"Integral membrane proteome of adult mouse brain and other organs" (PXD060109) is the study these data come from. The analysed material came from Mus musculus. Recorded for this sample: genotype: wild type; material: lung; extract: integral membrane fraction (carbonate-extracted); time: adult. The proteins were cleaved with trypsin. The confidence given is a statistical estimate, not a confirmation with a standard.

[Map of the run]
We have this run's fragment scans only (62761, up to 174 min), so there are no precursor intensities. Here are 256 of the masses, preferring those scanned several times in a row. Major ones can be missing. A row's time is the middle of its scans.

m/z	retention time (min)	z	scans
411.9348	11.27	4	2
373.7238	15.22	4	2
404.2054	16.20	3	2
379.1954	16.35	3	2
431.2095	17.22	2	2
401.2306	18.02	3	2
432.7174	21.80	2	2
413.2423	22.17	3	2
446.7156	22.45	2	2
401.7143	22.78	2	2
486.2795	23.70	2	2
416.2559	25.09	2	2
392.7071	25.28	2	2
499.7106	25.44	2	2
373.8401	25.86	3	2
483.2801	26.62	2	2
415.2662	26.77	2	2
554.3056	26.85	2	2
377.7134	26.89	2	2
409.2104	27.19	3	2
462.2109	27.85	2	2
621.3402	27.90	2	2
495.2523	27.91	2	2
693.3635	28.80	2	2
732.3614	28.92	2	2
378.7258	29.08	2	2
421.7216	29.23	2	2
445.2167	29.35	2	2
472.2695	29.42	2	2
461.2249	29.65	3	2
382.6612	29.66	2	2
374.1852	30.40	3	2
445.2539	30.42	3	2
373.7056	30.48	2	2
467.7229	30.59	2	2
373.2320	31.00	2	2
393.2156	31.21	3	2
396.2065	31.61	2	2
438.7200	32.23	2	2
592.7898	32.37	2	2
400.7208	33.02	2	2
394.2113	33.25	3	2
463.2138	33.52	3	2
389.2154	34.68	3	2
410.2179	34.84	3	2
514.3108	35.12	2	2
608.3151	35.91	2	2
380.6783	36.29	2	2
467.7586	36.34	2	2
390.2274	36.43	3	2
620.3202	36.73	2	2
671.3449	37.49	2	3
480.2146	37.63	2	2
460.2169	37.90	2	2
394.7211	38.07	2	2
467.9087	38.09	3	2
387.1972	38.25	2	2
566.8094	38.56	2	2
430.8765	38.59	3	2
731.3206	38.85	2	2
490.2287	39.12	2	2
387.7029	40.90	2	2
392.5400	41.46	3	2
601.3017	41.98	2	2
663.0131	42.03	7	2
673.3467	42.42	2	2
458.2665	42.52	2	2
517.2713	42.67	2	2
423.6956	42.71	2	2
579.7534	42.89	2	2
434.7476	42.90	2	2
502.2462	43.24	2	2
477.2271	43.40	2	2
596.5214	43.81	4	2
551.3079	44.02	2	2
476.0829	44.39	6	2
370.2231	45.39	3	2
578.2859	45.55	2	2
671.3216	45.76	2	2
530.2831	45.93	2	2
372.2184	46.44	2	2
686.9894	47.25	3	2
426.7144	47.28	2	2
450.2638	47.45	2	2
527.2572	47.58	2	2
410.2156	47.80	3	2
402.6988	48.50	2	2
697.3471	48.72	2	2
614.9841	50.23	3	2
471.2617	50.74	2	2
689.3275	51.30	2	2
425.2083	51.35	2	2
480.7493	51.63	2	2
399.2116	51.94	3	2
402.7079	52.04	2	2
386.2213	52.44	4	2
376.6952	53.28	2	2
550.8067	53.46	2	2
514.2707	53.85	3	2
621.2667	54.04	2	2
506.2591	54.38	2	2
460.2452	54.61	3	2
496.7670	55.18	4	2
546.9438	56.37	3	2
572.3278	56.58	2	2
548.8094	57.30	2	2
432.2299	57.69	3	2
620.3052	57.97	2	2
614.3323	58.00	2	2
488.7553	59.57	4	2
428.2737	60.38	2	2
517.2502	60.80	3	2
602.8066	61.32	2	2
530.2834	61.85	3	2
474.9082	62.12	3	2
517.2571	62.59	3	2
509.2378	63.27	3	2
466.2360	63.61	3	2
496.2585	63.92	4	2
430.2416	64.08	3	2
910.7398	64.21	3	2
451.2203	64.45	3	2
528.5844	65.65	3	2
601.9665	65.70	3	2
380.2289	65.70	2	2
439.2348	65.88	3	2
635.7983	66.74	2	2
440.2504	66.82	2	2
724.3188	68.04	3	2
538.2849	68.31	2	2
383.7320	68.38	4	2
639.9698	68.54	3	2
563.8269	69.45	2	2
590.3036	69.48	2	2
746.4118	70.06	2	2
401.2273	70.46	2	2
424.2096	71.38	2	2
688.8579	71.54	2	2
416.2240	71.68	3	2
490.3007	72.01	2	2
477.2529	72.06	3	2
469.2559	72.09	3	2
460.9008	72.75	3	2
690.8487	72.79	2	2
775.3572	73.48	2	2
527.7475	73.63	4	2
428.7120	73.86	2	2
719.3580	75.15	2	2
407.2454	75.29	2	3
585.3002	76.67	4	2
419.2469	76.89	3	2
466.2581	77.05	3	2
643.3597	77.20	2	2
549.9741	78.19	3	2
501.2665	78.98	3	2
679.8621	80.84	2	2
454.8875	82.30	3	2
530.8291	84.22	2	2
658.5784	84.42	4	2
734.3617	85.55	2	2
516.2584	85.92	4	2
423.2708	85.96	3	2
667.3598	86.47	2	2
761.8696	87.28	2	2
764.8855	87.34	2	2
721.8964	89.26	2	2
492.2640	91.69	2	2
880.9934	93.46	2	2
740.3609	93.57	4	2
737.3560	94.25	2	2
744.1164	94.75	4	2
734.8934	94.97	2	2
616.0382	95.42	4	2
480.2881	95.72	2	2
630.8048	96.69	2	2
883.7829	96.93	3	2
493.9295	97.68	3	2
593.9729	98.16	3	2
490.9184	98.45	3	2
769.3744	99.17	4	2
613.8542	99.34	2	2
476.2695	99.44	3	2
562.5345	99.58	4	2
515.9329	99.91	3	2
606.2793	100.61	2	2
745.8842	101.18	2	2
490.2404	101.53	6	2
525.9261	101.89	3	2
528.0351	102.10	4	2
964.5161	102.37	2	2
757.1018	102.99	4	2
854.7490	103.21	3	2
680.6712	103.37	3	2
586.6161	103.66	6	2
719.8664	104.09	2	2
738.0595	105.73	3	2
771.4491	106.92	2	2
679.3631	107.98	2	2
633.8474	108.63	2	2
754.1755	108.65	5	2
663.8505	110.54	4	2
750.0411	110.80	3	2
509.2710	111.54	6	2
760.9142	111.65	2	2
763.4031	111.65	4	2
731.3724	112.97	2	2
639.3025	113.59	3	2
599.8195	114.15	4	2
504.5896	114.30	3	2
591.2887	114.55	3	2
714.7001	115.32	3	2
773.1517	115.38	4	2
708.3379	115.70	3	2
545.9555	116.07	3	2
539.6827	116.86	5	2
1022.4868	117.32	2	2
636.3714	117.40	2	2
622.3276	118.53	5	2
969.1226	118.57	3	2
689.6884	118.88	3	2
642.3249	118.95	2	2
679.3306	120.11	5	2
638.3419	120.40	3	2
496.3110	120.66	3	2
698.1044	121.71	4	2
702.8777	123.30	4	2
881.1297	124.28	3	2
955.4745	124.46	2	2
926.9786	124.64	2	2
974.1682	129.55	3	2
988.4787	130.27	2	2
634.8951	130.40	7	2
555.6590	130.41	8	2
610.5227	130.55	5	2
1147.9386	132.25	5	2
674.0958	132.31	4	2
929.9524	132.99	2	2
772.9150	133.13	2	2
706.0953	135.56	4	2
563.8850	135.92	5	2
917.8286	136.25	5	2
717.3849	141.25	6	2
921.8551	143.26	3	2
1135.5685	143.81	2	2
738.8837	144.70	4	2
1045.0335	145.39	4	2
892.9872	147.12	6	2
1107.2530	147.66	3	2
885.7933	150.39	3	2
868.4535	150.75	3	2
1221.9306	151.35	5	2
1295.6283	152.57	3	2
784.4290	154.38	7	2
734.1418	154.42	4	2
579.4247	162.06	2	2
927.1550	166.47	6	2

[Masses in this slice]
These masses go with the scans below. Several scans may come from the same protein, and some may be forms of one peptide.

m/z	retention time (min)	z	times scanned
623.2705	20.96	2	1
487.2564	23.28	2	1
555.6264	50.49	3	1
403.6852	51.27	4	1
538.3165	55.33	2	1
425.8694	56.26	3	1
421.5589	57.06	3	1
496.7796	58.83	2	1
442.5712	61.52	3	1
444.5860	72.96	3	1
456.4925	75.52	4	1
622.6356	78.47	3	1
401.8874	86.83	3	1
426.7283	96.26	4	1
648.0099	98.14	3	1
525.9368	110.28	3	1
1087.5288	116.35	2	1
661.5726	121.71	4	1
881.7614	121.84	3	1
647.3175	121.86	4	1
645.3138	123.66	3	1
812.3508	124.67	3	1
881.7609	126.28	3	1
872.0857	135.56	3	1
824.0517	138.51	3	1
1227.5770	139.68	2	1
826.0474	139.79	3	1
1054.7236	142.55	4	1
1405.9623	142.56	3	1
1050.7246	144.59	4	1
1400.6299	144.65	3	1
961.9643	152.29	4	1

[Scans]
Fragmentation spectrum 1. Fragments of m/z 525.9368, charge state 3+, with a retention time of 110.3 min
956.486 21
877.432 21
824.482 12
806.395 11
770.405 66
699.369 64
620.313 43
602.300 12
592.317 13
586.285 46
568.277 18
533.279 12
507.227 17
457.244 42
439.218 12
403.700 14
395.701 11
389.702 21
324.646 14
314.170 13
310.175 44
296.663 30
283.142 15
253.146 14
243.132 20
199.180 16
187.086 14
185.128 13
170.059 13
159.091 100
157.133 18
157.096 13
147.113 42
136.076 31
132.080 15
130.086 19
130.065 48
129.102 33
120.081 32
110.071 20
Leading candidate: SPQHGLWALEFYK
Assignment confidence: 0.99
Competing matches: none
Source protein: Isoform 2 of Butyrophilin-like protein 10 (Btnl10, Q9JK39-2)
Explained peaks:
imm W: 159.091
y6: 770.405
y5: 699.369
y4: 586.285
y2: 310.175
b6: 620.313
y1: 147.113
y3: 457.244
y1-18: 129.102
imm F: 120.081
imm Y: 136.076
b8: 877.432
y7: 956.486
int(LE): 243.132
imm H: 110.071
y1-17: 130.086
int(AL-28): 157.133
y4-18: 568.277
b5: 507.227
b7^2: 403.700
a6: 592.317
a2: 157.096
int(AL): 185.128
int(ALE): 314.170
b8^2: 439.218
b6-18: 602.300
int(PQHGL): 533.279
b7: 806.395

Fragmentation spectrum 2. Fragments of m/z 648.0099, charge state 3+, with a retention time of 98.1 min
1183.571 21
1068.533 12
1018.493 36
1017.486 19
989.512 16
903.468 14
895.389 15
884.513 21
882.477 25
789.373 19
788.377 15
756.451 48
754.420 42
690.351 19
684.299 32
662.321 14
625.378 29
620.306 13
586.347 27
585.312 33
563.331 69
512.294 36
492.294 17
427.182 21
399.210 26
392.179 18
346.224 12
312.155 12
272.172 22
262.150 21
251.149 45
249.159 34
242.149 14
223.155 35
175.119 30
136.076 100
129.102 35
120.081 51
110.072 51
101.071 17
Leading candidate: HLLQAPVDDAQEILHSR
Assignment confidence: 0.99
Competing matches: none
Source protein: Protein transport protein Sec23A (Sec23a, Q01405)
Explained peaks:
b5: 563.331
imm H: 110.072
b2: 251.149
y6: 754.420
y4: 512.294
a2: 223.155
y1: 175.119
y5: 625.378
y3: 399.210
y7: 882.477
y2: 262.150
y10: 1183.571
int(PVDD): 427.182
y12^2: 690.351
imm Q: 101.071
b4: 492.294
b9: 989.512
int(LQ): 242.149
y9: 1068.533
int(PVD): 312.155
b3-18: 346.224

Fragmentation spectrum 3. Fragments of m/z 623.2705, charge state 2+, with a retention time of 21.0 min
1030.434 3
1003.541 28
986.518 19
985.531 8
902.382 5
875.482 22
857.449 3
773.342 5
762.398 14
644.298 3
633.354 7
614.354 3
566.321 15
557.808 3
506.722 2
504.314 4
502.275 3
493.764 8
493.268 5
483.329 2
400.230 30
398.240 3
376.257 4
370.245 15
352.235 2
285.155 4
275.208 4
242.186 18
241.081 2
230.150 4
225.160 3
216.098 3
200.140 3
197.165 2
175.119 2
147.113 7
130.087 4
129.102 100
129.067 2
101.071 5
Leading candidate: TNQEEEDPGAR
Assignment confidence: 0.90
Competing matches: none
Source protein: Isoform 2 of Butyrophilin-like protein 10 (Btnl10, Q9JK39-2)
Explained peaks:
y4: 400.230
y7: 773.342
y8: 902.382
imm Q: 101.071
b2: 216.098
y6: 644.298
y9: 1030.434
y9-18^2: 506.722
y1: 175.119

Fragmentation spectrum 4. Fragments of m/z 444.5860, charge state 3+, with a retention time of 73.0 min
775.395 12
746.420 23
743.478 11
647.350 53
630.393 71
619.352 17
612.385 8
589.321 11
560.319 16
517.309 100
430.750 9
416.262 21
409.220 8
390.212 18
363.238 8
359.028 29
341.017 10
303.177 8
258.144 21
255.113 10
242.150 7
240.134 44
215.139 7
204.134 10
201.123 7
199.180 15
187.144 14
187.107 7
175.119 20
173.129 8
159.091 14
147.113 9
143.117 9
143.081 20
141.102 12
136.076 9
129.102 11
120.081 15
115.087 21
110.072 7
Leading candidate: NPFLAAVTTNRK
Assignment confidence: 0.90
Competing matches: none
Source protein: NADPH--cytochrome P450 reductase (Por, P37040)
Explained peaks:
y5: 619.352
imm F: 120.081
y1-18: 129.102
y8^2: 430.750
y1: 147.113
Further peaks fit a co-eluting peptide: GSLLTLQR (2+), giving y1 175.119, b3 258.144, y2 303.177, y3 416.262, y4 517.309, y5 630.393, y6 743.478

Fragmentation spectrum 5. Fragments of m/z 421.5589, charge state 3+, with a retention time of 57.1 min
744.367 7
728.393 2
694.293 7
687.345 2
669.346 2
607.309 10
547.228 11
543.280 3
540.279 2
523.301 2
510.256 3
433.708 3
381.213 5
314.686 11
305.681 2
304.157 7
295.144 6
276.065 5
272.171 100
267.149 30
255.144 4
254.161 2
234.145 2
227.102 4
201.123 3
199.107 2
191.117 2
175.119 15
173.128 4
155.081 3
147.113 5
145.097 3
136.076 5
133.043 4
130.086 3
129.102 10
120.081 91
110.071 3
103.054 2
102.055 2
Leading candidate: K[Formyl]KEEIPEFSK
Assignment confidence: 0.50
Competing matches: KK[Formyl]EEIPEFSK (0.10); [Formyl]-KKEEIPEFSK (0.10); another sequence or form (0.30)
The site of the modification is ambiguous.
Source protein: NADPH--cytochrome P450 reductase (Por, P37040), if the peptide is right
Explained peaks for the leading candidate:
imm F: 120.081
a1: 129.102
y5: 607.309
y5^2: 304.157
y1: 147.113
y3: 381.213
y1-17: 130.086
y4: 510.256
b4: 543.280
imm E: 102.055
b3-17^2: 199.107
y2: 234.145

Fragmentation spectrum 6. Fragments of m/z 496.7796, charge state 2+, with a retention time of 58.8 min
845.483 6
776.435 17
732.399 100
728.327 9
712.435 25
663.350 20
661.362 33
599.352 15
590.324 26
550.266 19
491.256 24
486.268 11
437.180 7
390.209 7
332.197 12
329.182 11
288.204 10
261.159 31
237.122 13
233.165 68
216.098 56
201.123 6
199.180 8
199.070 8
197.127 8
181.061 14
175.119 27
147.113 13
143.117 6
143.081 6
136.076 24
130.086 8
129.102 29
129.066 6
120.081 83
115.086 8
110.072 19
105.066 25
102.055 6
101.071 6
Leading candidate: FLAAVTTNR
Assignment confidence: 0.99
Competing matches: none
Source protein: NADPH--cytochrome P450 reductase (Por, P37040)
Explained peaks:
y7: 732.399
imm F: 120.081
a2: 233.165
int(TN): 216.098
y6: 661.362
b2: 261.159
y1: 175.119
y5: 590.324
y4: 491.256
b3: 332.197
int(AA-28): 115.086
y3: 390.209
y8: 845.483
int(VT): 201.123
int(AA): 143.081

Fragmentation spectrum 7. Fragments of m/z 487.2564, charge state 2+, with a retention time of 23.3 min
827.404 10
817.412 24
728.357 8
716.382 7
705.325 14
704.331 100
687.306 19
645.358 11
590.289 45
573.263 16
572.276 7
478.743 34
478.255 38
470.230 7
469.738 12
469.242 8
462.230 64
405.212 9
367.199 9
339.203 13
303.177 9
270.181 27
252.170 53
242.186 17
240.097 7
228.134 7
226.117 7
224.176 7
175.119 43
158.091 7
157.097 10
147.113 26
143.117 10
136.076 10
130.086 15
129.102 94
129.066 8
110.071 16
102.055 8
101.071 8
Leading candidate: [Formyl]-KLNQGTER
Assignment confidence: 0.85
Competing matches: K[Formyl]LNQGTER (0.05)
The site of the modification is ambiguous.
Source protein: NADPH--cytochrome P450 reductase (Por, P37040)
Explained peaks for the leading candidate:
y6: 704.331
a1: 129.102
y4: 462.230
b2-18: 252.170
y5: 590.289
y1: 175.119
precursor-18^2: 478.255
precursor-17^2: 478.743
b2: 270.181
y7: 817.412
y6-17: 687.306
a2: 242.186
y5-17: 573.263
b1: 157.097
b3-17: 367.199
y3: 405.212
imm Q: 101.071
imm E: 102.055
int(LN): 228.134
y1-17: 158.091
y5-18: 572.276

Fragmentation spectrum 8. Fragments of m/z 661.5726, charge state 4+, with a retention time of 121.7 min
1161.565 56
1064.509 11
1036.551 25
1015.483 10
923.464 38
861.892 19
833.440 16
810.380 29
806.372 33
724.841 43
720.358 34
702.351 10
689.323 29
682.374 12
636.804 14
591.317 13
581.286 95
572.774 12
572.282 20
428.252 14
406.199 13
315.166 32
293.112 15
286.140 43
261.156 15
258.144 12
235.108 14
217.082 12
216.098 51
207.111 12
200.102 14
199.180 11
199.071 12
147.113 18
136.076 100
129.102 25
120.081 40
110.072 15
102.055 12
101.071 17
Leading candidate: TNVLYELAQYASEPSEQEH[Carbamidomethyl]LHK
Assignment confidence: 0.30
Competing matches: TNVLYELAQYASEPSEQEHLH[Carbamidomethyl]K (0.30); TNVLYELAQYASEPSEQE[Carbamidomethyl]HLHK (0.05); TNVLYELAQYASEPSE[Carbamidomethyl]QEHLHK (0.05); another sequence or form (0.30)
The site of the modification is ambiguous.
Source protein: NADPH--cytochrome P450 reductase (Por, P37040), if the peptide is right
Explained peaks for the leading candidate:
imm Y: 136.076
y9^2: 581.286
y9: 1161.565
b2: 216.098
y12^2: 724.841
b6: 720.358
y13^2: 806.372
b3: 315.166
y11^2: 689.323
y1-18: 129.102
y9-18^2: 572.282
y14-17^2: 861.892
y1: 147.113
imm Q: 101.071
b7: 833.440
int(YE): 293.112
imm H: 110.072
int(AQ): 200.102
y10-18^2: 636.804
int(YA): 235.108
b4: 428.252
int(LYE): 406.199
b5: 591.317
b2-17: 199.071
imm E: 102.055
int(SE): 217.082
y9-17^2: 572.774
int(YA-28): 207.111
y8: 1064.509
b6-18: 702.351

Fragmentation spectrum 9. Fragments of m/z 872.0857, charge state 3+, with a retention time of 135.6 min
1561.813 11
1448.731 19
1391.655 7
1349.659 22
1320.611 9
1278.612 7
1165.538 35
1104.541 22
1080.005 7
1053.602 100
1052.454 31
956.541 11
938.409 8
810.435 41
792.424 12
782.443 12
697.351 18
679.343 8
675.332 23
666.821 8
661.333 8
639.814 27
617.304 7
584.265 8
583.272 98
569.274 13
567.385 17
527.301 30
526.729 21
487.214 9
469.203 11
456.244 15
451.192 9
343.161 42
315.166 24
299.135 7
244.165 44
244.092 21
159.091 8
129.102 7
Leading candidate: [Formyl]-TNVLYELAQYASEPSEQEHLHK
Assignment confidence: 0.35
Competing matches: another sequence or form (0.65)
Source protein: NADPH--cytochrome P450 reductase (Por, P37040), if the peptide is right
Explained peaks:
b3: 343.161
a3: 315.166
y9: 1104.541
b2: 244.092
b4: 456.244
y11: 1320.611
y12: 1391.655
y18^2: 1080.005
y1-18: 129.102

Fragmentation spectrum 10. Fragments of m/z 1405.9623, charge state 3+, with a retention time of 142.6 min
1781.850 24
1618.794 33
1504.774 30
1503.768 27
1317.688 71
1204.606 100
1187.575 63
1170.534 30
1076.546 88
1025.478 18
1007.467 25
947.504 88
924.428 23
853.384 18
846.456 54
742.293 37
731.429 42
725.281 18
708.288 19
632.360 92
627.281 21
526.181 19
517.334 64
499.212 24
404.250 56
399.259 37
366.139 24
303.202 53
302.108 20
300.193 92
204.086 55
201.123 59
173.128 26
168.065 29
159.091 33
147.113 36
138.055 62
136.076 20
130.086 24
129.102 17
Leading candidate: SLVVFC[Carbamidomethyl]M[Oxidation]ATYGEGDPTDNAQDFYDWLQETDVDLTGVK
Assignment confidence: 0.99
Competing matches: none
Source protein: NADPH--cytochrome P450 reductase (Por, P37040)
Explained peaks:
y11: 1204.606
y6: 632.360
b3: 300.193
y10: 1076.546
y9: 947.504
y12: 1317.688
y5: 517.334
y11-17: 1187.575
b2: 201.123
y4: 404.250
y8: 846.456
y3: 303.202
y7: 731.429
b4: 399.259
y1: 147.113
imm W: 159.091
y14: 1618.794
y13 M+1: 1504.774
b10-18: 1170.534
y13: 1503.768
a2: 173.128
b9-18: 1007.467
int(PTDNA): 499.212
y15: 1781.850
y1-17: 130.086
b8: 924.428
imm Y: 136.076
int(FC[Carbamidomethyl]M[Oxidation]A): 526.181
b9: 1025.478
y1-18: 129.102

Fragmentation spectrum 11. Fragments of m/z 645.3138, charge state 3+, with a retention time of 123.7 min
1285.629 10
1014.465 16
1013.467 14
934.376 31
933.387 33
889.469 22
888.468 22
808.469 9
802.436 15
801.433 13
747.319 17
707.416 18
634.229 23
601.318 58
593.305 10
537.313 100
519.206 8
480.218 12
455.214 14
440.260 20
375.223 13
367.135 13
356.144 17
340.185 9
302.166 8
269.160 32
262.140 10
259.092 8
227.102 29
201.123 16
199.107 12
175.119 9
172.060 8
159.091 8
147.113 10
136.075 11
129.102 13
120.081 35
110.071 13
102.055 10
Leading candidate: PEEYDLADLSSLPEIDK
Assignment confidence: 0.99
Competing matches: none
Source protein: NADPH--cytochrome P450 reductase (Por, P37040)
Explained peaks:
y5: 601.318
b8: 933.387
b2: 227.102
b5: 634.229
y8 M+1: 889.469
y8: 888.468
b6: 747.319
b3: 356.144
int(PEID): 455.214
y3: 375.223
y7: 801.433
y1-18: 129.102
a2: 199.107
imm Y: 136.075
y2: 262.140
y1: 147.113
imm E: 102.055
int(LPE): 340.185
b4: 519.206

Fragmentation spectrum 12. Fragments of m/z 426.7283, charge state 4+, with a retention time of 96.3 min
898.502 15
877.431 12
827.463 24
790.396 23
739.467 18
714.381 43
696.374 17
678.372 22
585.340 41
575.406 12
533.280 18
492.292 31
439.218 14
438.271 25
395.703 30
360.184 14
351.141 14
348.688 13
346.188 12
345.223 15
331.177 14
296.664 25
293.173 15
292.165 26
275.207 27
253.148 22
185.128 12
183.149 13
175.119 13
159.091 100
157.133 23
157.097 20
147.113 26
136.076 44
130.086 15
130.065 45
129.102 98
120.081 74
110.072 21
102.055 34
Against scan 1, this peptide measures about 128.10 Da heavier. Recurring here: that scan's b8, b8^2 and y1. Moved by the same mass: scan 1's y2 to 438.271 (y3 here), y3 to 585.340 (y4 here), y4 to 714.381 (y5 here), y5 to 827.463 (y6 here), y6 to 898.502 (y7 here).
Leading candidate: SPQHGLWALEFYKK
Assignment confidence: 0.99
Competing matches: none
Source protein: Isoform 2 of Butyrophilin-like protein 10 (Btnl10, Q9JK39-2)
Explained peaks:
imm W: 159.091
y1-18: 129.102
imm F: 120.081
imm Y: 136.076
y5: 714.381
y4: 585.340
imm E: 102.055
y2: 275.207
y1: 147.113
int(YK): 292.165
y3: 438.271
y6: 827.463
int(AL-28): 157.133
imm H: 110.072
a2: 157.097
int(PQHGL): 533.280
y11^2: 696.374
y1-17: 130.086
y7: 898.502
y4^2: 293.173
b8^2: 439.218
y5-18^2: 348.688
b8: 877.431
int(AL): 185.128

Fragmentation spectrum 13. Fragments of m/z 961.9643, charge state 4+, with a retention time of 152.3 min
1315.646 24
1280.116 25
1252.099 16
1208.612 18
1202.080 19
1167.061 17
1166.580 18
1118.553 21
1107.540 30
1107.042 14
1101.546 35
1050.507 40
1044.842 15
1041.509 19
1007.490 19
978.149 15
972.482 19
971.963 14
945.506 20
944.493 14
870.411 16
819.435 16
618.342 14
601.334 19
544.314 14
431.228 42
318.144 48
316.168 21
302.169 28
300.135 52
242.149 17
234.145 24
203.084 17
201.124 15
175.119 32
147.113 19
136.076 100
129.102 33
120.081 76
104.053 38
Leading candidate: MAILQYVTESMAYMLSANMDQGFKDFQIEAAISK
Assignment confidence: 0.60
Competing matches: another sequence or form (0.40)
Source protein: Very long-chain specific acyl-CoA dehydrogenase, mitochondrial (Acadvl, P50544), if the peptide is right
Explained peaks:
imm Y: 136.076
imm F: 120.081
y19^2: 1050.507
imm M: 104.053
y1-18: 129.102
y20^2 M+1: 1107.540
y2: 234.145
b3: 316.168
b10-18: 1118.553
y1: 147.113
y19-18^2: 1041.509
b2: 203.084
int(LQ): 242.149
b7: 819.435
y4-17^2: 201.124
y6: 618.342
y20^2: 1107.042

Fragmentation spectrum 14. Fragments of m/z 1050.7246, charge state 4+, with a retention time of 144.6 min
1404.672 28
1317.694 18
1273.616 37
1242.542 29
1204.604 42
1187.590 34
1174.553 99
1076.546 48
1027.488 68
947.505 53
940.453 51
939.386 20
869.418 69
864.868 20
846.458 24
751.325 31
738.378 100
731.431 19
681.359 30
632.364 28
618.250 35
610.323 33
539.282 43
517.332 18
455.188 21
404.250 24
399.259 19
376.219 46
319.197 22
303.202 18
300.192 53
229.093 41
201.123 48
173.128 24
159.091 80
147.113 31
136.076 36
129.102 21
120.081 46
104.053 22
Compared with scan 10, this peptide measures about 16.00 Da lighter. The peaks in common include scan 10's y5, y6, y7, y8, y9, y10, y11 and y12.
Leading candidate: SLVVFC[Carbamidomethyl]MATYGEGDPTDNAQDFYDWLQETDVDLTGVK
Assignment confidence: 0.90
Competing matches: none
Source protein: NADPH--cytochrome P450 reductase (Por, P37040)
Explained peaks:
imm W: 159.091
y9: 947.505
b3: 300.192
b2: 201.123
y10: 1076.546
imm F: 120.081
y11: 1204.604
imm Y: 136.076
y11-17: 1187.590
y1: 147.113
y6: 632.364
a2: 173.128
y8: 846.458
y4: 404.250
imm M: 104.053
y1-18: 129.102
y7: 731.431
b4: 399.259
y5: 517.332
y3: 303.202
y12: 1317.694
Further peaks fit a co-eluting peptide: NNPEYSSFFGVMGASSAMVFSAMGAAYGTAK (3+), giving b2 229.093, y3 319.197, y4 376.219, b4 455.188, y5 539.282, y6 610.323, b5 618.250, y7 681.359, y8 738.378, y9 869.418, b8 939.386, y10 940.453, y11 1027.488, y12 1174.553, b11 1242.542, y13 1273.616, y14 1404.672

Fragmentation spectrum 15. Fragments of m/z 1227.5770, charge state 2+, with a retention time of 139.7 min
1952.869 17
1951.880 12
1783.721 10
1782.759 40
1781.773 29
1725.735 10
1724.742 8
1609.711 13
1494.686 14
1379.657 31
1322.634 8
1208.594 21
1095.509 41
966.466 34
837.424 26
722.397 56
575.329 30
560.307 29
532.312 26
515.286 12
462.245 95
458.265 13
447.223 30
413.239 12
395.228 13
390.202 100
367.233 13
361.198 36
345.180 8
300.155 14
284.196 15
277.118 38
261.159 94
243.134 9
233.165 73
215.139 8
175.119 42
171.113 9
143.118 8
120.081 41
Leading candidate: IFELGLGDDDGNLEEDFITWR
Assignment confidence: 0.99
Competing matches: none
Source protein: NADPH--cytochrome P450 reductase (Por, P37040)
Explained peaks:
b3: 390.202
y3: 462.245
b2: 261.159
a2: 233.165
y5: 722.397
y1: 175.119
imm F: 120.081
y8: 1095.509
int(FE): 277.118
y2: 361.198
y7: 966.466
y11: 1379.657
int(FELG): 447.223
y4: 575.329
y15: 1781.773
b5: 560.307
y6: 837.424
a5: 532.312
y9: 1208.594
y17 M+1: 1952.869
int(LGL): 284.196
y12: 1494.686
int(ELG): 300.155
y13: 1609.711
int(ELGL): 413.239
y17: 1951.880
y14 M+1: 1725.735
int(LG): 171.113
int(EL): 243.134
int(LG-28): 143.118
int(IT): 215.139
y10: 1322.634
y14: 1724.742

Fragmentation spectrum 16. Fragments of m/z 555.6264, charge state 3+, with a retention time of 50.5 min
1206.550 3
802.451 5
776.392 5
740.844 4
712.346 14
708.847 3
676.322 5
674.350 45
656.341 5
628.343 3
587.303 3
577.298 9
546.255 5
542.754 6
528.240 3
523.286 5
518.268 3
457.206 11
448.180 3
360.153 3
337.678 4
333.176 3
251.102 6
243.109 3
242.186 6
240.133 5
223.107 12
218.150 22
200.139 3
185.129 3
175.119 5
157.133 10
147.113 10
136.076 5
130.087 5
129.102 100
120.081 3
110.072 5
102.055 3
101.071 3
Leading candidate: LKSYENQKPPFDAK
Assignment confidence: 0.99
Competing matches: none
Source protein: NADPH--cytochrome P450 reductase (Por, P37040)
Explained peaks:
y1-18: 129.102
y6: 674.350
y2: 218.150
y12^2: 712.346
int(SY-28): 223.107
int(PPFD): 457.206
y1: 147.113
y5: 577.298
int(SY): 251.102
b2: 242.186
imm Y: 136.076
y1-17: 130.087
y6-18: 656.341
y13^2: 776.392
y7: 802.451
y6^2: 337.678
imm F: 120.081
y3: 333.176
imm E: 102.055
int(NQ): 243.109
y2-18: 200.139
int(PFD): 360.153
y10^2: 587.303
imm Q: 101.071

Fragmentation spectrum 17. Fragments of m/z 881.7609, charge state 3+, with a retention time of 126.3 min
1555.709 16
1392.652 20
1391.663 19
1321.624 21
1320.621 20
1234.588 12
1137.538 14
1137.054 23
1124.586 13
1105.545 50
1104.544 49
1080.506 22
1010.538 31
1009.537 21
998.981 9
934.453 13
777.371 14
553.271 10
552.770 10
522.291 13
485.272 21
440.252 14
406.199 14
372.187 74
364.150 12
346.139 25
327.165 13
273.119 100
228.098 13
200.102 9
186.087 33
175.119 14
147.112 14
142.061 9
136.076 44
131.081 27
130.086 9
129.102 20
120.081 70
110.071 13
Leading candidate: [Carbamidomethyl]-TNVLYELAQYASEPSEQEHLHK
Assignment confidence: 0.35
Competing matches: another sequence or form (0.65)
Source protein: NADPH--cytochrome P450 reductase (Por, P37040), if the peptide is right
Explained peaks:
b2: 273.119
b3: 372.187
y9 M+1: 1105.545
y9: 1104.544
imm Y: 136.076
a1: 131.081
b4: 485.272
y11 M+1: 1321.624
y1-18: 129.102
y11: 1320.621
y12: 1391.663
int(LYE): 406.199
b6: 777.371
y1: 147.112
imm H: 110.071
y9^2 M+1: 553.271
y9^2: 552.770
y1-17: 130.086
int(AQ): 200.102

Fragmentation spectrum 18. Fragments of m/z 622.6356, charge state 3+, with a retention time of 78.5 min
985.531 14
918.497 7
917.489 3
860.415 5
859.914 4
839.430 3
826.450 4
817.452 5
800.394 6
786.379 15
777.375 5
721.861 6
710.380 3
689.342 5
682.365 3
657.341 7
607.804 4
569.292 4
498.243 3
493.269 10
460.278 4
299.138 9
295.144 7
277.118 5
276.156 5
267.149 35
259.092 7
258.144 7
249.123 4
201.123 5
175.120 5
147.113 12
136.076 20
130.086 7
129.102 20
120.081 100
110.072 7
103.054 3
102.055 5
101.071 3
Leading candidate: FFEEVNDPAKNDALEK
Assignment confidence: 0.99
Competing matches: none
Source protein: Very long-chain specific acyl-CoA dehydrogenase, mitochondrial (Acadvl, P50544)
Explained peaks:
imm F: 120.081
a2: 267.149
y1-18: 129.102
y14^2: 786.379
y9: 985.531
y1: 147.113
y9^2: 493.269
y1-17: 130.086
b2: 295.144
int(EE): 259.092
y12^2: 657.341
y2-18: 258.144
y13^2: 721.861
y2: 276.156
imm E: 102.055
y6: 689.342
int(FE): 277.118
y14-18^2: 777.375
y15^2 M+1: 860.415
y11^2: 607.804
y15^2: 859.914
y4: 460.278
int(FE-28): 249.123

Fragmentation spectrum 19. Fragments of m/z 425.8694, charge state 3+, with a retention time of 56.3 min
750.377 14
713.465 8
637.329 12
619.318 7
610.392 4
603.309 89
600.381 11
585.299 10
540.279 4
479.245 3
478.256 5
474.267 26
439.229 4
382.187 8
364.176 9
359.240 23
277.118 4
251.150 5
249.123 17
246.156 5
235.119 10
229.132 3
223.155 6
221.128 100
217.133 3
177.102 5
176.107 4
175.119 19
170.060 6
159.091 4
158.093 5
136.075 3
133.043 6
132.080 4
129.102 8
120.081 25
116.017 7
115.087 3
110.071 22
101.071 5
Leading candidate: HPFPC[Carbamidomethyl]PTTYR
Assignment confidence: 0.99
Competing matches: none
Source protein: NADPH--cytochrome P450 reductase (Por, P37040)
Explained peaks:
imm F: 120.081
imm H: 110.071
y1: 175.119
y5: 637.329
b2: 235.119
b3-18: 364.176
b3: 382.187
y5-18: 619.318
imm C(cam): 133.043
y1-17: 158.093
y4: 540.279
y3: 439.229
imm Y: 136.075
Further peaks fit a co-eluting peptide: TFEDIAR (2+), giving y2 246.156, b2 249.123, y3 359.240, y4 474.267, y5 603.309, y6 750.377

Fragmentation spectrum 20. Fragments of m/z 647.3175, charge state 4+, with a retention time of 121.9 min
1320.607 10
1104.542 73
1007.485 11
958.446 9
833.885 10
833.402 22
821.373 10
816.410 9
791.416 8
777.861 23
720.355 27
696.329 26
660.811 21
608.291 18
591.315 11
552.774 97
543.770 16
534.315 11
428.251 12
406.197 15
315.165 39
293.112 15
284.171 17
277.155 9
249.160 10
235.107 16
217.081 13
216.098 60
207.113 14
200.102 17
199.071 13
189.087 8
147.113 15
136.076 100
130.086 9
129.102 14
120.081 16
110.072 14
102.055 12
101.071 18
Leading candidate: TNVLYELAQYASEPSEQEHLHK
Assignment confidence: 0.99
Competing matches: none
Source protein: NADPH--cytochrome P450 reductase (Por, P37040)
Explained peaks:
imm Y: 136.076
y9^2: 552.774
y9: 1104.542
b2: 216.098
b3: 315.165
b6: 720.355
y12^2: 696.329
y13^2: 777.861
y11^2: 660.811
y10-18^2: 608.291
imm Q: 101.071
int(AQ): 200.102
y2: 284.171
int(YA): 235.107
y9-18^2: 543.770
int(YE): 293.112
y1: 147.113
int(LYE): 406.197
y1-18: 129.102
int(YA-28): 207.113
imm H: 110.072
b2-17: 199.071
int(SE): 217.081
b4: 428.251
imm E: 102.055
y4: 534.315
y8: 1007.485
b5: 591.315
int(LY-28): 249.160
y11: 1320.607
y1-17: 130.086
int(LY): 277.155
b7-17: 816.410
y6: 791.416
int(SE-28): 189.087

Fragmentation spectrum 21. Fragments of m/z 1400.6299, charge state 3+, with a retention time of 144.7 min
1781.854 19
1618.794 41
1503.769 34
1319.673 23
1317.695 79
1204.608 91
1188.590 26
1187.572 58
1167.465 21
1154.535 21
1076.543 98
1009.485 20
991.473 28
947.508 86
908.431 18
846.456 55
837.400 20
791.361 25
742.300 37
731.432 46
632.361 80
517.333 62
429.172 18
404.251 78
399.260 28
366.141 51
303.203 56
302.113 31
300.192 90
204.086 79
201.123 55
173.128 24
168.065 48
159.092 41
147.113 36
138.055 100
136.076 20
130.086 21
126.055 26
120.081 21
The same neutral mass as scan 14, at another charge and at about the same time. The peaks in common include that scan's y5, y6, y7, y8, y9, y10, y11 and y12.
Leading candidate: SLVVFC[Carbamidomethyl]MATYGEGDPTDNAQDFYDWLQETDVDLTGVK
Assignment confidence: 0.99
Competing matches: none
Source protein: NADPH--cytochrome P450 reductase (Por, P37040)
Explained peaks:
y10: 1076.543
y11: 1204.608
b3: 300.192
y9: 947.508
y6: 632.361
y12: 1317.695
y4: 404.251
y5: 517.333
y11-17: 1187.572
y3: 303.203
y8: 846.456
b2: 201.123
y7: 731.432
y14: 1618.794
imm W: 159.092
y1: 147.113
y13: 1503.769
int(DW): 302.113
b9-18: 991.473
b4: 399.260
a2: 173.128
b10-18: 1154.535
imm F: 120.081
y1-17: 130.086
b9: 1009.485
imm Y: 136.076
b7: 837.400
y15: 1781.854
int(DNAQ): 429.172
b8: 908.431

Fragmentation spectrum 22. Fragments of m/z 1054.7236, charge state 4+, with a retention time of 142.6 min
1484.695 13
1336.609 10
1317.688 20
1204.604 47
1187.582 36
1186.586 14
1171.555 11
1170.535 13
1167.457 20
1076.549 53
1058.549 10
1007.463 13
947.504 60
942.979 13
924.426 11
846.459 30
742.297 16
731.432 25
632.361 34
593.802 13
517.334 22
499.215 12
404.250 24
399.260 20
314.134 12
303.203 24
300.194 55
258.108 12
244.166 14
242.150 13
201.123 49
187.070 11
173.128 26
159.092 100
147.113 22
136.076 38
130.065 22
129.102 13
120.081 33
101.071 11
Same neutral mass as scan 10, in a different charge state and at about the same time. Shared peaks include scan 10's y5, y6, y7, y8, y9, y10, y11 and y12.
Leading candidate: SLVVFC[Carbamidomethyl]M[Oxidation]ATYGEGDPTDNAQDFYDWLQETDVDLTGVK
Assignment confidence: 0.90
Competing matches: none
Source protein: NADPH--cytochrome P450 reductase (Por, P37040)
Explained peaks:
imm W: 159.092
y9: 947.504
b3: 300.194
y10: 1076.549
b2: 201.123
y11: 1204.604
imm Y: 136.076
y11-17: 1187.582
y6: 632.361
imm F: 120.081
y8: 846.459
a2: 173.128
y7: 731.432
y3: 303.203
y4: 404.250
y5: 517.334
y1: 147.113
b4: 399.260
y12: 1317.688
y11-18: 1186.586
y11-18^2: 593.802
y1-18: 129.102
int(LQ): 242.150
b10-18: 1170.535
b9-18: 1007.463
int(QE): 258.108
int(PTDNA): 499.215
int(DPT): 314.134
b8: 924.426
imm Q: 101.071
int(GE): 187.070

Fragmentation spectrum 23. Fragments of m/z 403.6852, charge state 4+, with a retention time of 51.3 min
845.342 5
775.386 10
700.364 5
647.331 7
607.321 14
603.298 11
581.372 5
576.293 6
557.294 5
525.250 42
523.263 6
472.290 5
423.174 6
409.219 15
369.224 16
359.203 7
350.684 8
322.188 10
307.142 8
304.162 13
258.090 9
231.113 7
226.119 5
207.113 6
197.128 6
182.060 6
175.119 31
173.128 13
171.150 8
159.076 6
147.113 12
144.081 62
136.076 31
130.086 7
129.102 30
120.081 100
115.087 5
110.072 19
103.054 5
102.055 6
Leading candidate: FGEYHKDDPNSFR
Assignment confidence: 0.80
Competing matches: another sequence or form (0.20)
Source protein: Protein transport protein Sec23A (Sec23a, Q01405), if the peptide is right
Explained peaks:
imm F: 120.081
y1: 175.119
imm Y: 136.076
imm H: 110.072
y3: 409.219
y5-17: 603.298
y2: 322.188
y4: 523.263
imm E: 102.055

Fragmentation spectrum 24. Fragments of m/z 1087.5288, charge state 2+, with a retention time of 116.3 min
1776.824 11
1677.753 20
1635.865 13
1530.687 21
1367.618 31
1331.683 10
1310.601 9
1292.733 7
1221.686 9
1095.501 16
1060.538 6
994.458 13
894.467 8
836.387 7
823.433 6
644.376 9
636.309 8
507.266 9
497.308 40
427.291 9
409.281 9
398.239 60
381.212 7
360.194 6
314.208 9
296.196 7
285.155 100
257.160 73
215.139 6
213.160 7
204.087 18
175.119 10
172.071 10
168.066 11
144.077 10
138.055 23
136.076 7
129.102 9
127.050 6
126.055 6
Leading candidate: [Carbamidomethyl]-NIIVFYGSQTGTAEEFANR
Assignment confidence: 0.90
Competing matches: none
Source protein: NADPH--cytochrome P450 reductase (Por, P37040)
Explained peaks:
b2: 285.155
a2: 257.160
b3: 398.239
b4: 497.308
y13: 1367.618
y14: 1530.687
y15: 1677.753
y10: 1095.501
y9: 994.458
y16: 1776.824
a1: 144.077
b1: 172.071
y1: 175.119
b5: 644.376
y4: 507.266
y12: 1310.601
y5: 636.309
int(IV): 213.160
y7: 836.387
imm Y: 136.076
b3-17: 381.212
y3: 360.194

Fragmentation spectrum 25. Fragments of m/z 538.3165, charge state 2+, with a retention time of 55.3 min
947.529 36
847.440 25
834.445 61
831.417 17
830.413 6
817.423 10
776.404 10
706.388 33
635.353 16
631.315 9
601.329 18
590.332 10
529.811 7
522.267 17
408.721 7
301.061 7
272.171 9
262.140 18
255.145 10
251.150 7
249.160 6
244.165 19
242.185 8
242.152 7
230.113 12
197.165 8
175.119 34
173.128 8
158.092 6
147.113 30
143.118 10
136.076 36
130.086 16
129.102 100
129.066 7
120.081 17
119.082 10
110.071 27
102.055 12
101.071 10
Leading candidate: KLQALSYPR
Assignment confidence: 0.99
Competing matches: none
Source protein: Isoform 2 of Butyrophilin-like protein 10 (Btnl10, Q9JK39-2)
Explained peaks:
y7: 834.445
y8: 947.529
imm Y: 136.076
y1: 175.119
y6: 706.388
y4: 522.267
y5: 635.353
y2-17: 255.145
imm Q: 101.071
y7-17: 817.423
y2: 272.171
b2: 242.185
y7-18^2: 408.721
int(LQ): 242.152
y1-17: 158.092

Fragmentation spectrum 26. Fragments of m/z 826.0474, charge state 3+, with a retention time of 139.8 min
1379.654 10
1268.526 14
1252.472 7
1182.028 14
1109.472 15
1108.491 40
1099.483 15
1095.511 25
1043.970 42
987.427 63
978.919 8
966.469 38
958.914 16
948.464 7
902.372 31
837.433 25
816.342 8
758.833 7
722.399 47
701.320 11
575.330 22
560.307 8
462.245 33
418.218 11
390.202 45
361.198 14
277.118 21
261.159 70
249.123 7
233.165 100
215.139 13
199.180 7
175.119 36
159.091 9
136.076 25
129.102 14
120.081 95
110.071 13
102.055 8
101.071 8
Against scan 15, this peptide measures about 21.98 Da heavier. The peaks in common include that scan's y2, y3, y4, y5, y6, y7, y8 and y11.
Leading candidate: IFELGLGDDDGNLEEDFITWR and a sodium ion in place of a proton (+21.982 Da), position not fixed by the fragments
Assignment confidence: 0.90
Competing matches: none
Source protein: NADPH--cytochrome P450 reductase (Por, P37040)
Explained peaks:
a2: 233.165
imm F: 120.081
b2: 261.159
y17^2: 987.427
y5: 722.399
b3: 390.202
y18^2: 1043.970
y19^2: 1108.491
y7: 966.469
y1: 175.119
y3: 462.245
y15^2: 902.372
y8: 1095.511
y6: 837.433
y4: 575.330
int(FE): 277.118
y16^2: 958.914
y19-18^2: 1099.483
y20^2: 1182.028
y2: 361.198
b12: 1268.526
int(IT): 215.139
y11: 1379.654
imm W: 159.091
y17-17^2: 978.919
y13^2: 816.342
b5: 560.307
imm E: 102.055
y12^2: 758.833
y7-18: 948.464
int(FE-28): 249.123

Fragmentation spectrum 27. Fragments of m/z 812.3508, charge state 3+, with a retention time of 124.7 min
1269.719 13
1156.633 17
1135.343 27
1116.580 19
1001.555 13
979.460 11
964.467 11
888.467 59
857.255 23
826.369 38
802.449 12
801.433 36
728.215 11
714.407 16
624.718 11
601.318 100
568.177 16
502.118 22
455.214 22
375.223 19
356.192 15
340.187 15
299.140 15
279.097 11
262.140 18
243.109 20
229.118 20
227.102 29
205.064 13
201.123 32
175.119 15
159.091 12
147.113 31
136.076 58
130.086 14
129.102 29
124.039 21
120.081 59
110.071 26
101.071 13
Relative to scan 11, the neutral mass is about 501.11 Da heavier. Recurring here: scan 11's y1, y2, y3, y5, y7 and y8. Moved by the same mass: that scan's b2 to 728.215 (b7 here), b3 to 857.255 (b8 here), b5 to 1135.343 (b10 here).
Leading candidate: GM[Oxidation]SADPEEYDLADLSSLPEIDK with an aluminium ion in place of three protons (+23.958 Da); the site is not settled
Assignment confidence: 0.90
Competing matches: none
Source protein: NADPH--cytochrome P450 reductase (Por, P37040)
Explained peaks:
y5: 601.318
y8: 888.467
imm Y: 136.076
y7: 801.433
int(LS): 201.123
y1: 147.113
int(PE): 227.102
y1-18: 129.102
b10: 1135.343
b8: 857.255
int(PEID): 455.214
int(DL): 229.118
y3: 375.223
y10: 1116.580
y2: 262.140
y6: 714.407
int(LPE): 340.187
y1-17: 130.086
b2: 205.064
y9: 1001.555
b7: 728.215
int(YD): 279.097

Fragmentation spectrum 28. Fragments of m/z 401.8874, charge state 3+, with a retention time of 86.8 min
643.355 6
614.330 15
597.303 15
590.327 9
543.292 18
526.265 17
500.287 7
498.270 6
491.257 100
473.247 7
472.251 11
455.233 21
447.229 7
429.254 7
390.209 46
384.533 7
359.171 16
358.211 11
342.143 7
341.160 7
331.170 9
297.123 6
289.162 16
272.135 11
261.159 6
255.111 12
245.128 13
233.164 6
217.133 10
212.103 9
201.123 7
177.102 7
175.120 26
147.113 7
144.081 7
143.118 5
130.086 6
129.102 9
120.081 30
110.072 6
Compared with scan 6, this peptide measures about 211.10 Da heavier. Recurring here: that scan's y1, y3, y4 and y5. Moved by the same mass: scan 6's b2 to 472.251 (b4 here), b3 to 543.292 (b5 here).
Leading candidate: NPFLAAVTTNR
Assignment confidence: 0.99
Competing matches: none
Source protein: NADPH--cytochrome P450 reductase (Por, P37040)
Explained peaks:
y4: 491.257
y3: 390.209
imm F: 120.081
y1: 175.120
b4-17: 455.233
b5: 543.292
b5-17: 526.265
b3: 359.171
y2: 289.162
b6: 614.330
b6-17: 597.303
int(PF): 245.128
int(PFL): 358.211
b4: 472.251
y2-17: 272.135
int(PF-28): 217.133
b2: 212.103
y5: 590.327
b3-17: 342.143
int(VT): 201.123
int(PFLAA): 500.287
y4-18: 473.247
b3-18: 341.160
int(FL): 261.159
int(FL-28): 233.164
y6-18: 643.355

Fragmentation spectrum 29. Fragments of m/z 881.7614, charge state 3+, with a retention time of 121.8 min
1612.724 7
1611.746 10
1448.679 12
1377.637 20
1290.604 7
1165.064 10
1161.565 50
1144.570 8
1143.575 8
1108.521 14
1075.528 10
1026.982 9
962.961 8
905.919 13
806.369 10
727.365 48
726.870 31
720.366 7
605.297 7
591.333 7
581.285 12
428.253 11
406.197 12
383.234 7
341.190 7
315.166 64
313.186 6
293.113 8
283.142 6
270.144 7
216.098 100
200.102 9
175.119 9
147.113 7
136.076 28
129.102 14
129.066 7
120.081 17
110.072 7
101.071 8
Relative to scan 20, this peptide measures about 57.02 Da heavier. Recurring here: that scan's b2, b3, b4, b6 and y1. Shifted by that mass, divided by the ion's charge: scan 20's y2 to 341.190, y4 to 591.333, y9 to 1161.565, y9^2 to 581.285, y11 to 1377.637.
Leading candidate: TNVLYELAQYASEPSEQEHLH[Carbamidomethyl]K
Assignment confidence: 0.80
Competing matches: TNVLYELAQYASEPSEQEH[Carbamidomethyl]LHK (0.05)
The site of the modification is ambiguous.
Source protein: NADPH--cytochrome P450 reductase (Por, P37040)
Explained peaks for the leading candidate:
b2: 216.098
b3: 315.166
y9: 1161.565
imm Y: 136.076
y11: 1377.637
y1-18: 129.102
y18^2: 1108.521
y15^2: 905.919
y12: 1448.679
int(LYE): 406.197
y9^2: 581.285
b4: 428.253
y19^2: 1165.064
y13^2: 806.369
y13: 1611.746
int(AQ): 200.102
y17^2: 1026.982
int(YE): 293.113
imm Q: 101.071
imm H: 110.072
y10: 1290.604
y1: 147.113
y4: 591.333
b6: 720.366
y2: 341.190
int(LAQ): 313.186

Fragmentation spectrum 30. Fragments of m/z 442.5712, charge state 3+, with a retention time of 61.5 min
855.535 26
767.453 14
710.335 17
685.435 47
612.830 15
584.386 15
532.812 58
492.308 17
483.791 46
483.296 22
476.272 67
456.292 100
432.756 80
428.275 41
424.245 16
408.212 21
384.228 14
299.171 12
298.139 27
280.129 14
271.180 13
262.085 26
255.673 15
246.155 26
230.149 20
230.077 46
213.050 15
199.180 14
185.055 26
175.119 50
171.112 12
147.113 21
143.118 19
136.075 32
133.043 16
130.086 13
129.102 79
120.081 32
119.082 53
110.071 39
Leading candidate: TC[Carbamidomethyl]LSPPEPLRR
Assignment confidence: 0.99
Competing matches: none
Source protein: Isoform 2 of Butyrophilin-like protein 10 (Btnl10, Q9JK39-2)
Explained peaks:
y7^2: 432.756
y8^2: 476.272
y9^2: 532.812
y1: 175.119
b2: 262.085
y7-17^2: 424.245
imm C(cam): 133.043
y10^2: 612.830
y6: 767.453
y6^2: 384.228
y4^2: 271.180

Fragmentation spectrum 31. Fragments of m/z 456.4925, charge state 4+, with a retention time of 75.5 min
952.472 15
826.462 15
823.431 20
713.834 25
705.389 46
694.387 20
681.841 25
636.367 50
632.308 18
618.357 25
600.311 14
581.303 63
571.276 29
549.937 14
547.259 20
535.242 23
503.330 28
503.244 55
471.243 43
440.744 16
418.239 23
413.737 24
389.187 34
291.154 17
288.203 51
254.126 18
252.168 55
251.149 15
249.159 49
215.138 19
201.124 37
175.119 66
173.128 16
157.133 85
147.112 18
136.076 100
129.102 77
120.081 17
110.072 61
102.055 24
Leading candidate: HLM[Oxidation]HLELDISDSKIR
Assignment confidence: 0.99
Competing matches: none
Source protein: NADPH--cytochrome P450 reductase (Por, P37040)
Explained peaks:
y1: 175.119
imm H: 110.072
y4^2: 252.168
b8^2: 503.244
y2: 288.203
y6: 705.389
b4-64: 471.243
b6^2: 389.187
y4: 503.330
y5: 618.357
imm E: 102.055
b4: 535.242
b2: 251.149
b7-64: 826.462

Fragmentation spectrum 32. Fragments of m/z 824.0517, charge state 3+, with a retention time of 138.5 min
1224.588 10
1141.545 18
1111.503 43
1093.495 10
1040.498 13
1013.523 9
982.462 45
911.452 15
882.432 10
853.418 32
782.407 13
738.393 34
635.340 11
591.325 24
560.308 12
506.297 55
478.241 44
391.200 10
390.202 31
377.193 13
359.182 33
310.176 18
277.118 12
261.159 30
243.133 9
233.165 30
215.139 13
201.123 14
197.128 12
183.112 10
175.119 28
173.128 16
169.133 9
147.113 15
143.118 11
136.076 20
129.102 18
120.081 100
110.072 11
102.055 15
Relative to scan 15, this peptide measures about 15.99 Da heavier. The peaks in common include scan 15's b2, b3, b5 and y1. Shifted by that mass: scan 15's y2 to 377.193, y3 to 478.241, y4 to 591.325, y5 to 738.393, y6 to 853.418.
Leading candidate: IFELGLGDDDGNLEEDFITW[Oxidation]R
Assignment confidence: 0.90
Competing matches: none
Source protein: NADPH--cytochrome P450 reductase (Por, P37040)
Explained peaks:
imm F: 120.081
y7: 982.462
y3: 478.241
y8: 1111.503
y5: 738.393
y2-18: 359.182
y6: 853.418
b3: 390.202
a2: 233.165
b2: 261.159
y1: 175.119
y4: 591.325
imm E: 102.055
y2: 377.193
int(IT): 215.139
int(IT-18): 197.128
int(FE): 277.118
b5: 560.308
y8-18: 1093.495
y9: 1224.588
int(EL): 243.133

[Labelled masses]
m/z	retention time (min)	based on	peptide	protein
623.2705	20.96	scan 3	TNQEEEDPGAR	Btnl10
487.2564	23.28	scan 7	[Formyl]-KLNQGTER (site uncertain)	Por
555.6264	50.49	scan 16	LKSYENQKPPFDAK	Por
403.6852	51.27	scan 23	FGEYHKDDPNSFR (uncertain)	Sec23a, if the peptide is right
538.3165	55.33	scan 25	KLQALSYPR	Btnl10
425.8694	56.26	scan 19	HPFPC[Carbamidomethyl]PTTYR	Por
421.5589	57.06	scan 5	K[Formyl]KEEIPEFSK (only a guess)	Por, if the peptide is right
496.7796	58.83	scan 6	FLAAVTTNR	Por
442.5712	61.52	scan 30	TC[Carbamidomethyl]LSPPEPLRR	Btnl10
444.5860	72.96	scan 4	NPFLAAVTTNRK	Por
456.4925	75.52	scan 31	HLM[Oxidation]HLELDISDSKIR	Por
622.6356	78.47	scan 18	FFEEVNDPAKNDALEK	Acadvl
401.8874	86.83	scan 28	NPFLAAVTTNR	Por
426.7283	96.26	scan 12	SPQHGLWALEFYKK	Btnl10
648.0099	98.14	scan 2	HLLQAPVDDAQEILHSR	Sec23a
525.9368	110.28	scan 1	SPQHGLWALEFYK	Btnl10
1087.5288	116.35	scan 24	[Carbamidomethyl]-NIIVFYGSQTGTAEEFANR	Por
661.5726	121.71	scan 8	TNVLYELAQYASEPSEQEH[Carbamidomethyl]LHK (only a guess)	Por, if the peptide is right
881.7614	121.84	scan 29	TNVLYELAQYASEPSEQEHLH[Carbamidomethyl]K (site uncertain)	Por
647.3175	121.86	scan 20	TNVLYELAQYASEPSEQEHLHK	Por
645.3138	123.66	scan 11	PEEYDLADLSSLPEIDK	Por
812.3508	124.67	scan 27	GM[Oxidation]SADPEEYDLADLSSLPEIDK and an aluminium ion in place of three protons (+23.958 Da), position not fixed by the fragments	Por
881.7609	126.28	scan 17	[Carbamidomethyl]-TNVLYELAQYASEPSEQEHLHK (only a guess)	Por, if the peptide is right
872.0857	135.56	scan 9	[Formyl]-TNVLYELAQYASEPSEQEHLHK (only a guess)	Por, if the peptide is right
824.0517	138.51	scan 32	IFELGLGDDDGNLEEDFITW[Oxidation]R	Por
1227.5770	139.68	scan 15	IFELGLGDDDGNLEEDFITWR	Por
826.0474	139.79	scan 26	IFELGLGDDDGNLEEDFITWR with a sodium ion in place of a proton (+21.982 Da); the site is not settled	Por
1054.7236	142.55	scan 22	SLVVFC[Carbamidomethyl]M[Oxidation]ATYGEGDPTDNAQDFYDWLQETDVDLTGVK	Por
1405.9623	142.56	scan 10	SLVVFC[Carbamidomethyl]M[Oxidation]ATYGEGDPTDNAQDFYDWLQETDVDLTGVK	Por
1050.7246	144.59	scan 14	SLVVFC[Carbamidomethyl]MATYGEGDPTDNAQDFYDWLQETDVDLTGVK	Por
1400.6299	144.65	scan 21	SLVVFC[Carbamidomethyl]MATYGEGDPTDNAQDFYDWLQETDVDLTGVK	Por
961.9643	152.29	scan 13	MAILQYVTESMAYMLSANMDQGFKDFQIEAAISK (uncertain)	Acadvl, if the peptide is right

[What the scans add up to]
- Scans 1, 3, 12, 25 and 30: 5 peptides of Isoform 2 of Butyrophilin-like protein 10 (Btnl10, Q9JK39-2). These scans cover residues 283-293 and 386-419 of its 492 residues.
- Scans 4, 6, 7, 10, 11, 14, 15, 16, 19, 20, 21, 22, 24, 26, 27, 28, 29, 31 and 32: 13 peptides of NADPH--cytochrome P450 reductase (Por, P37040). These scans cover residues 79-97, 109-167, 200-220, 266-313, 359-368 and 383-404 of its 678 residues. Scans 5, 8, 9 and 17 may belong here too.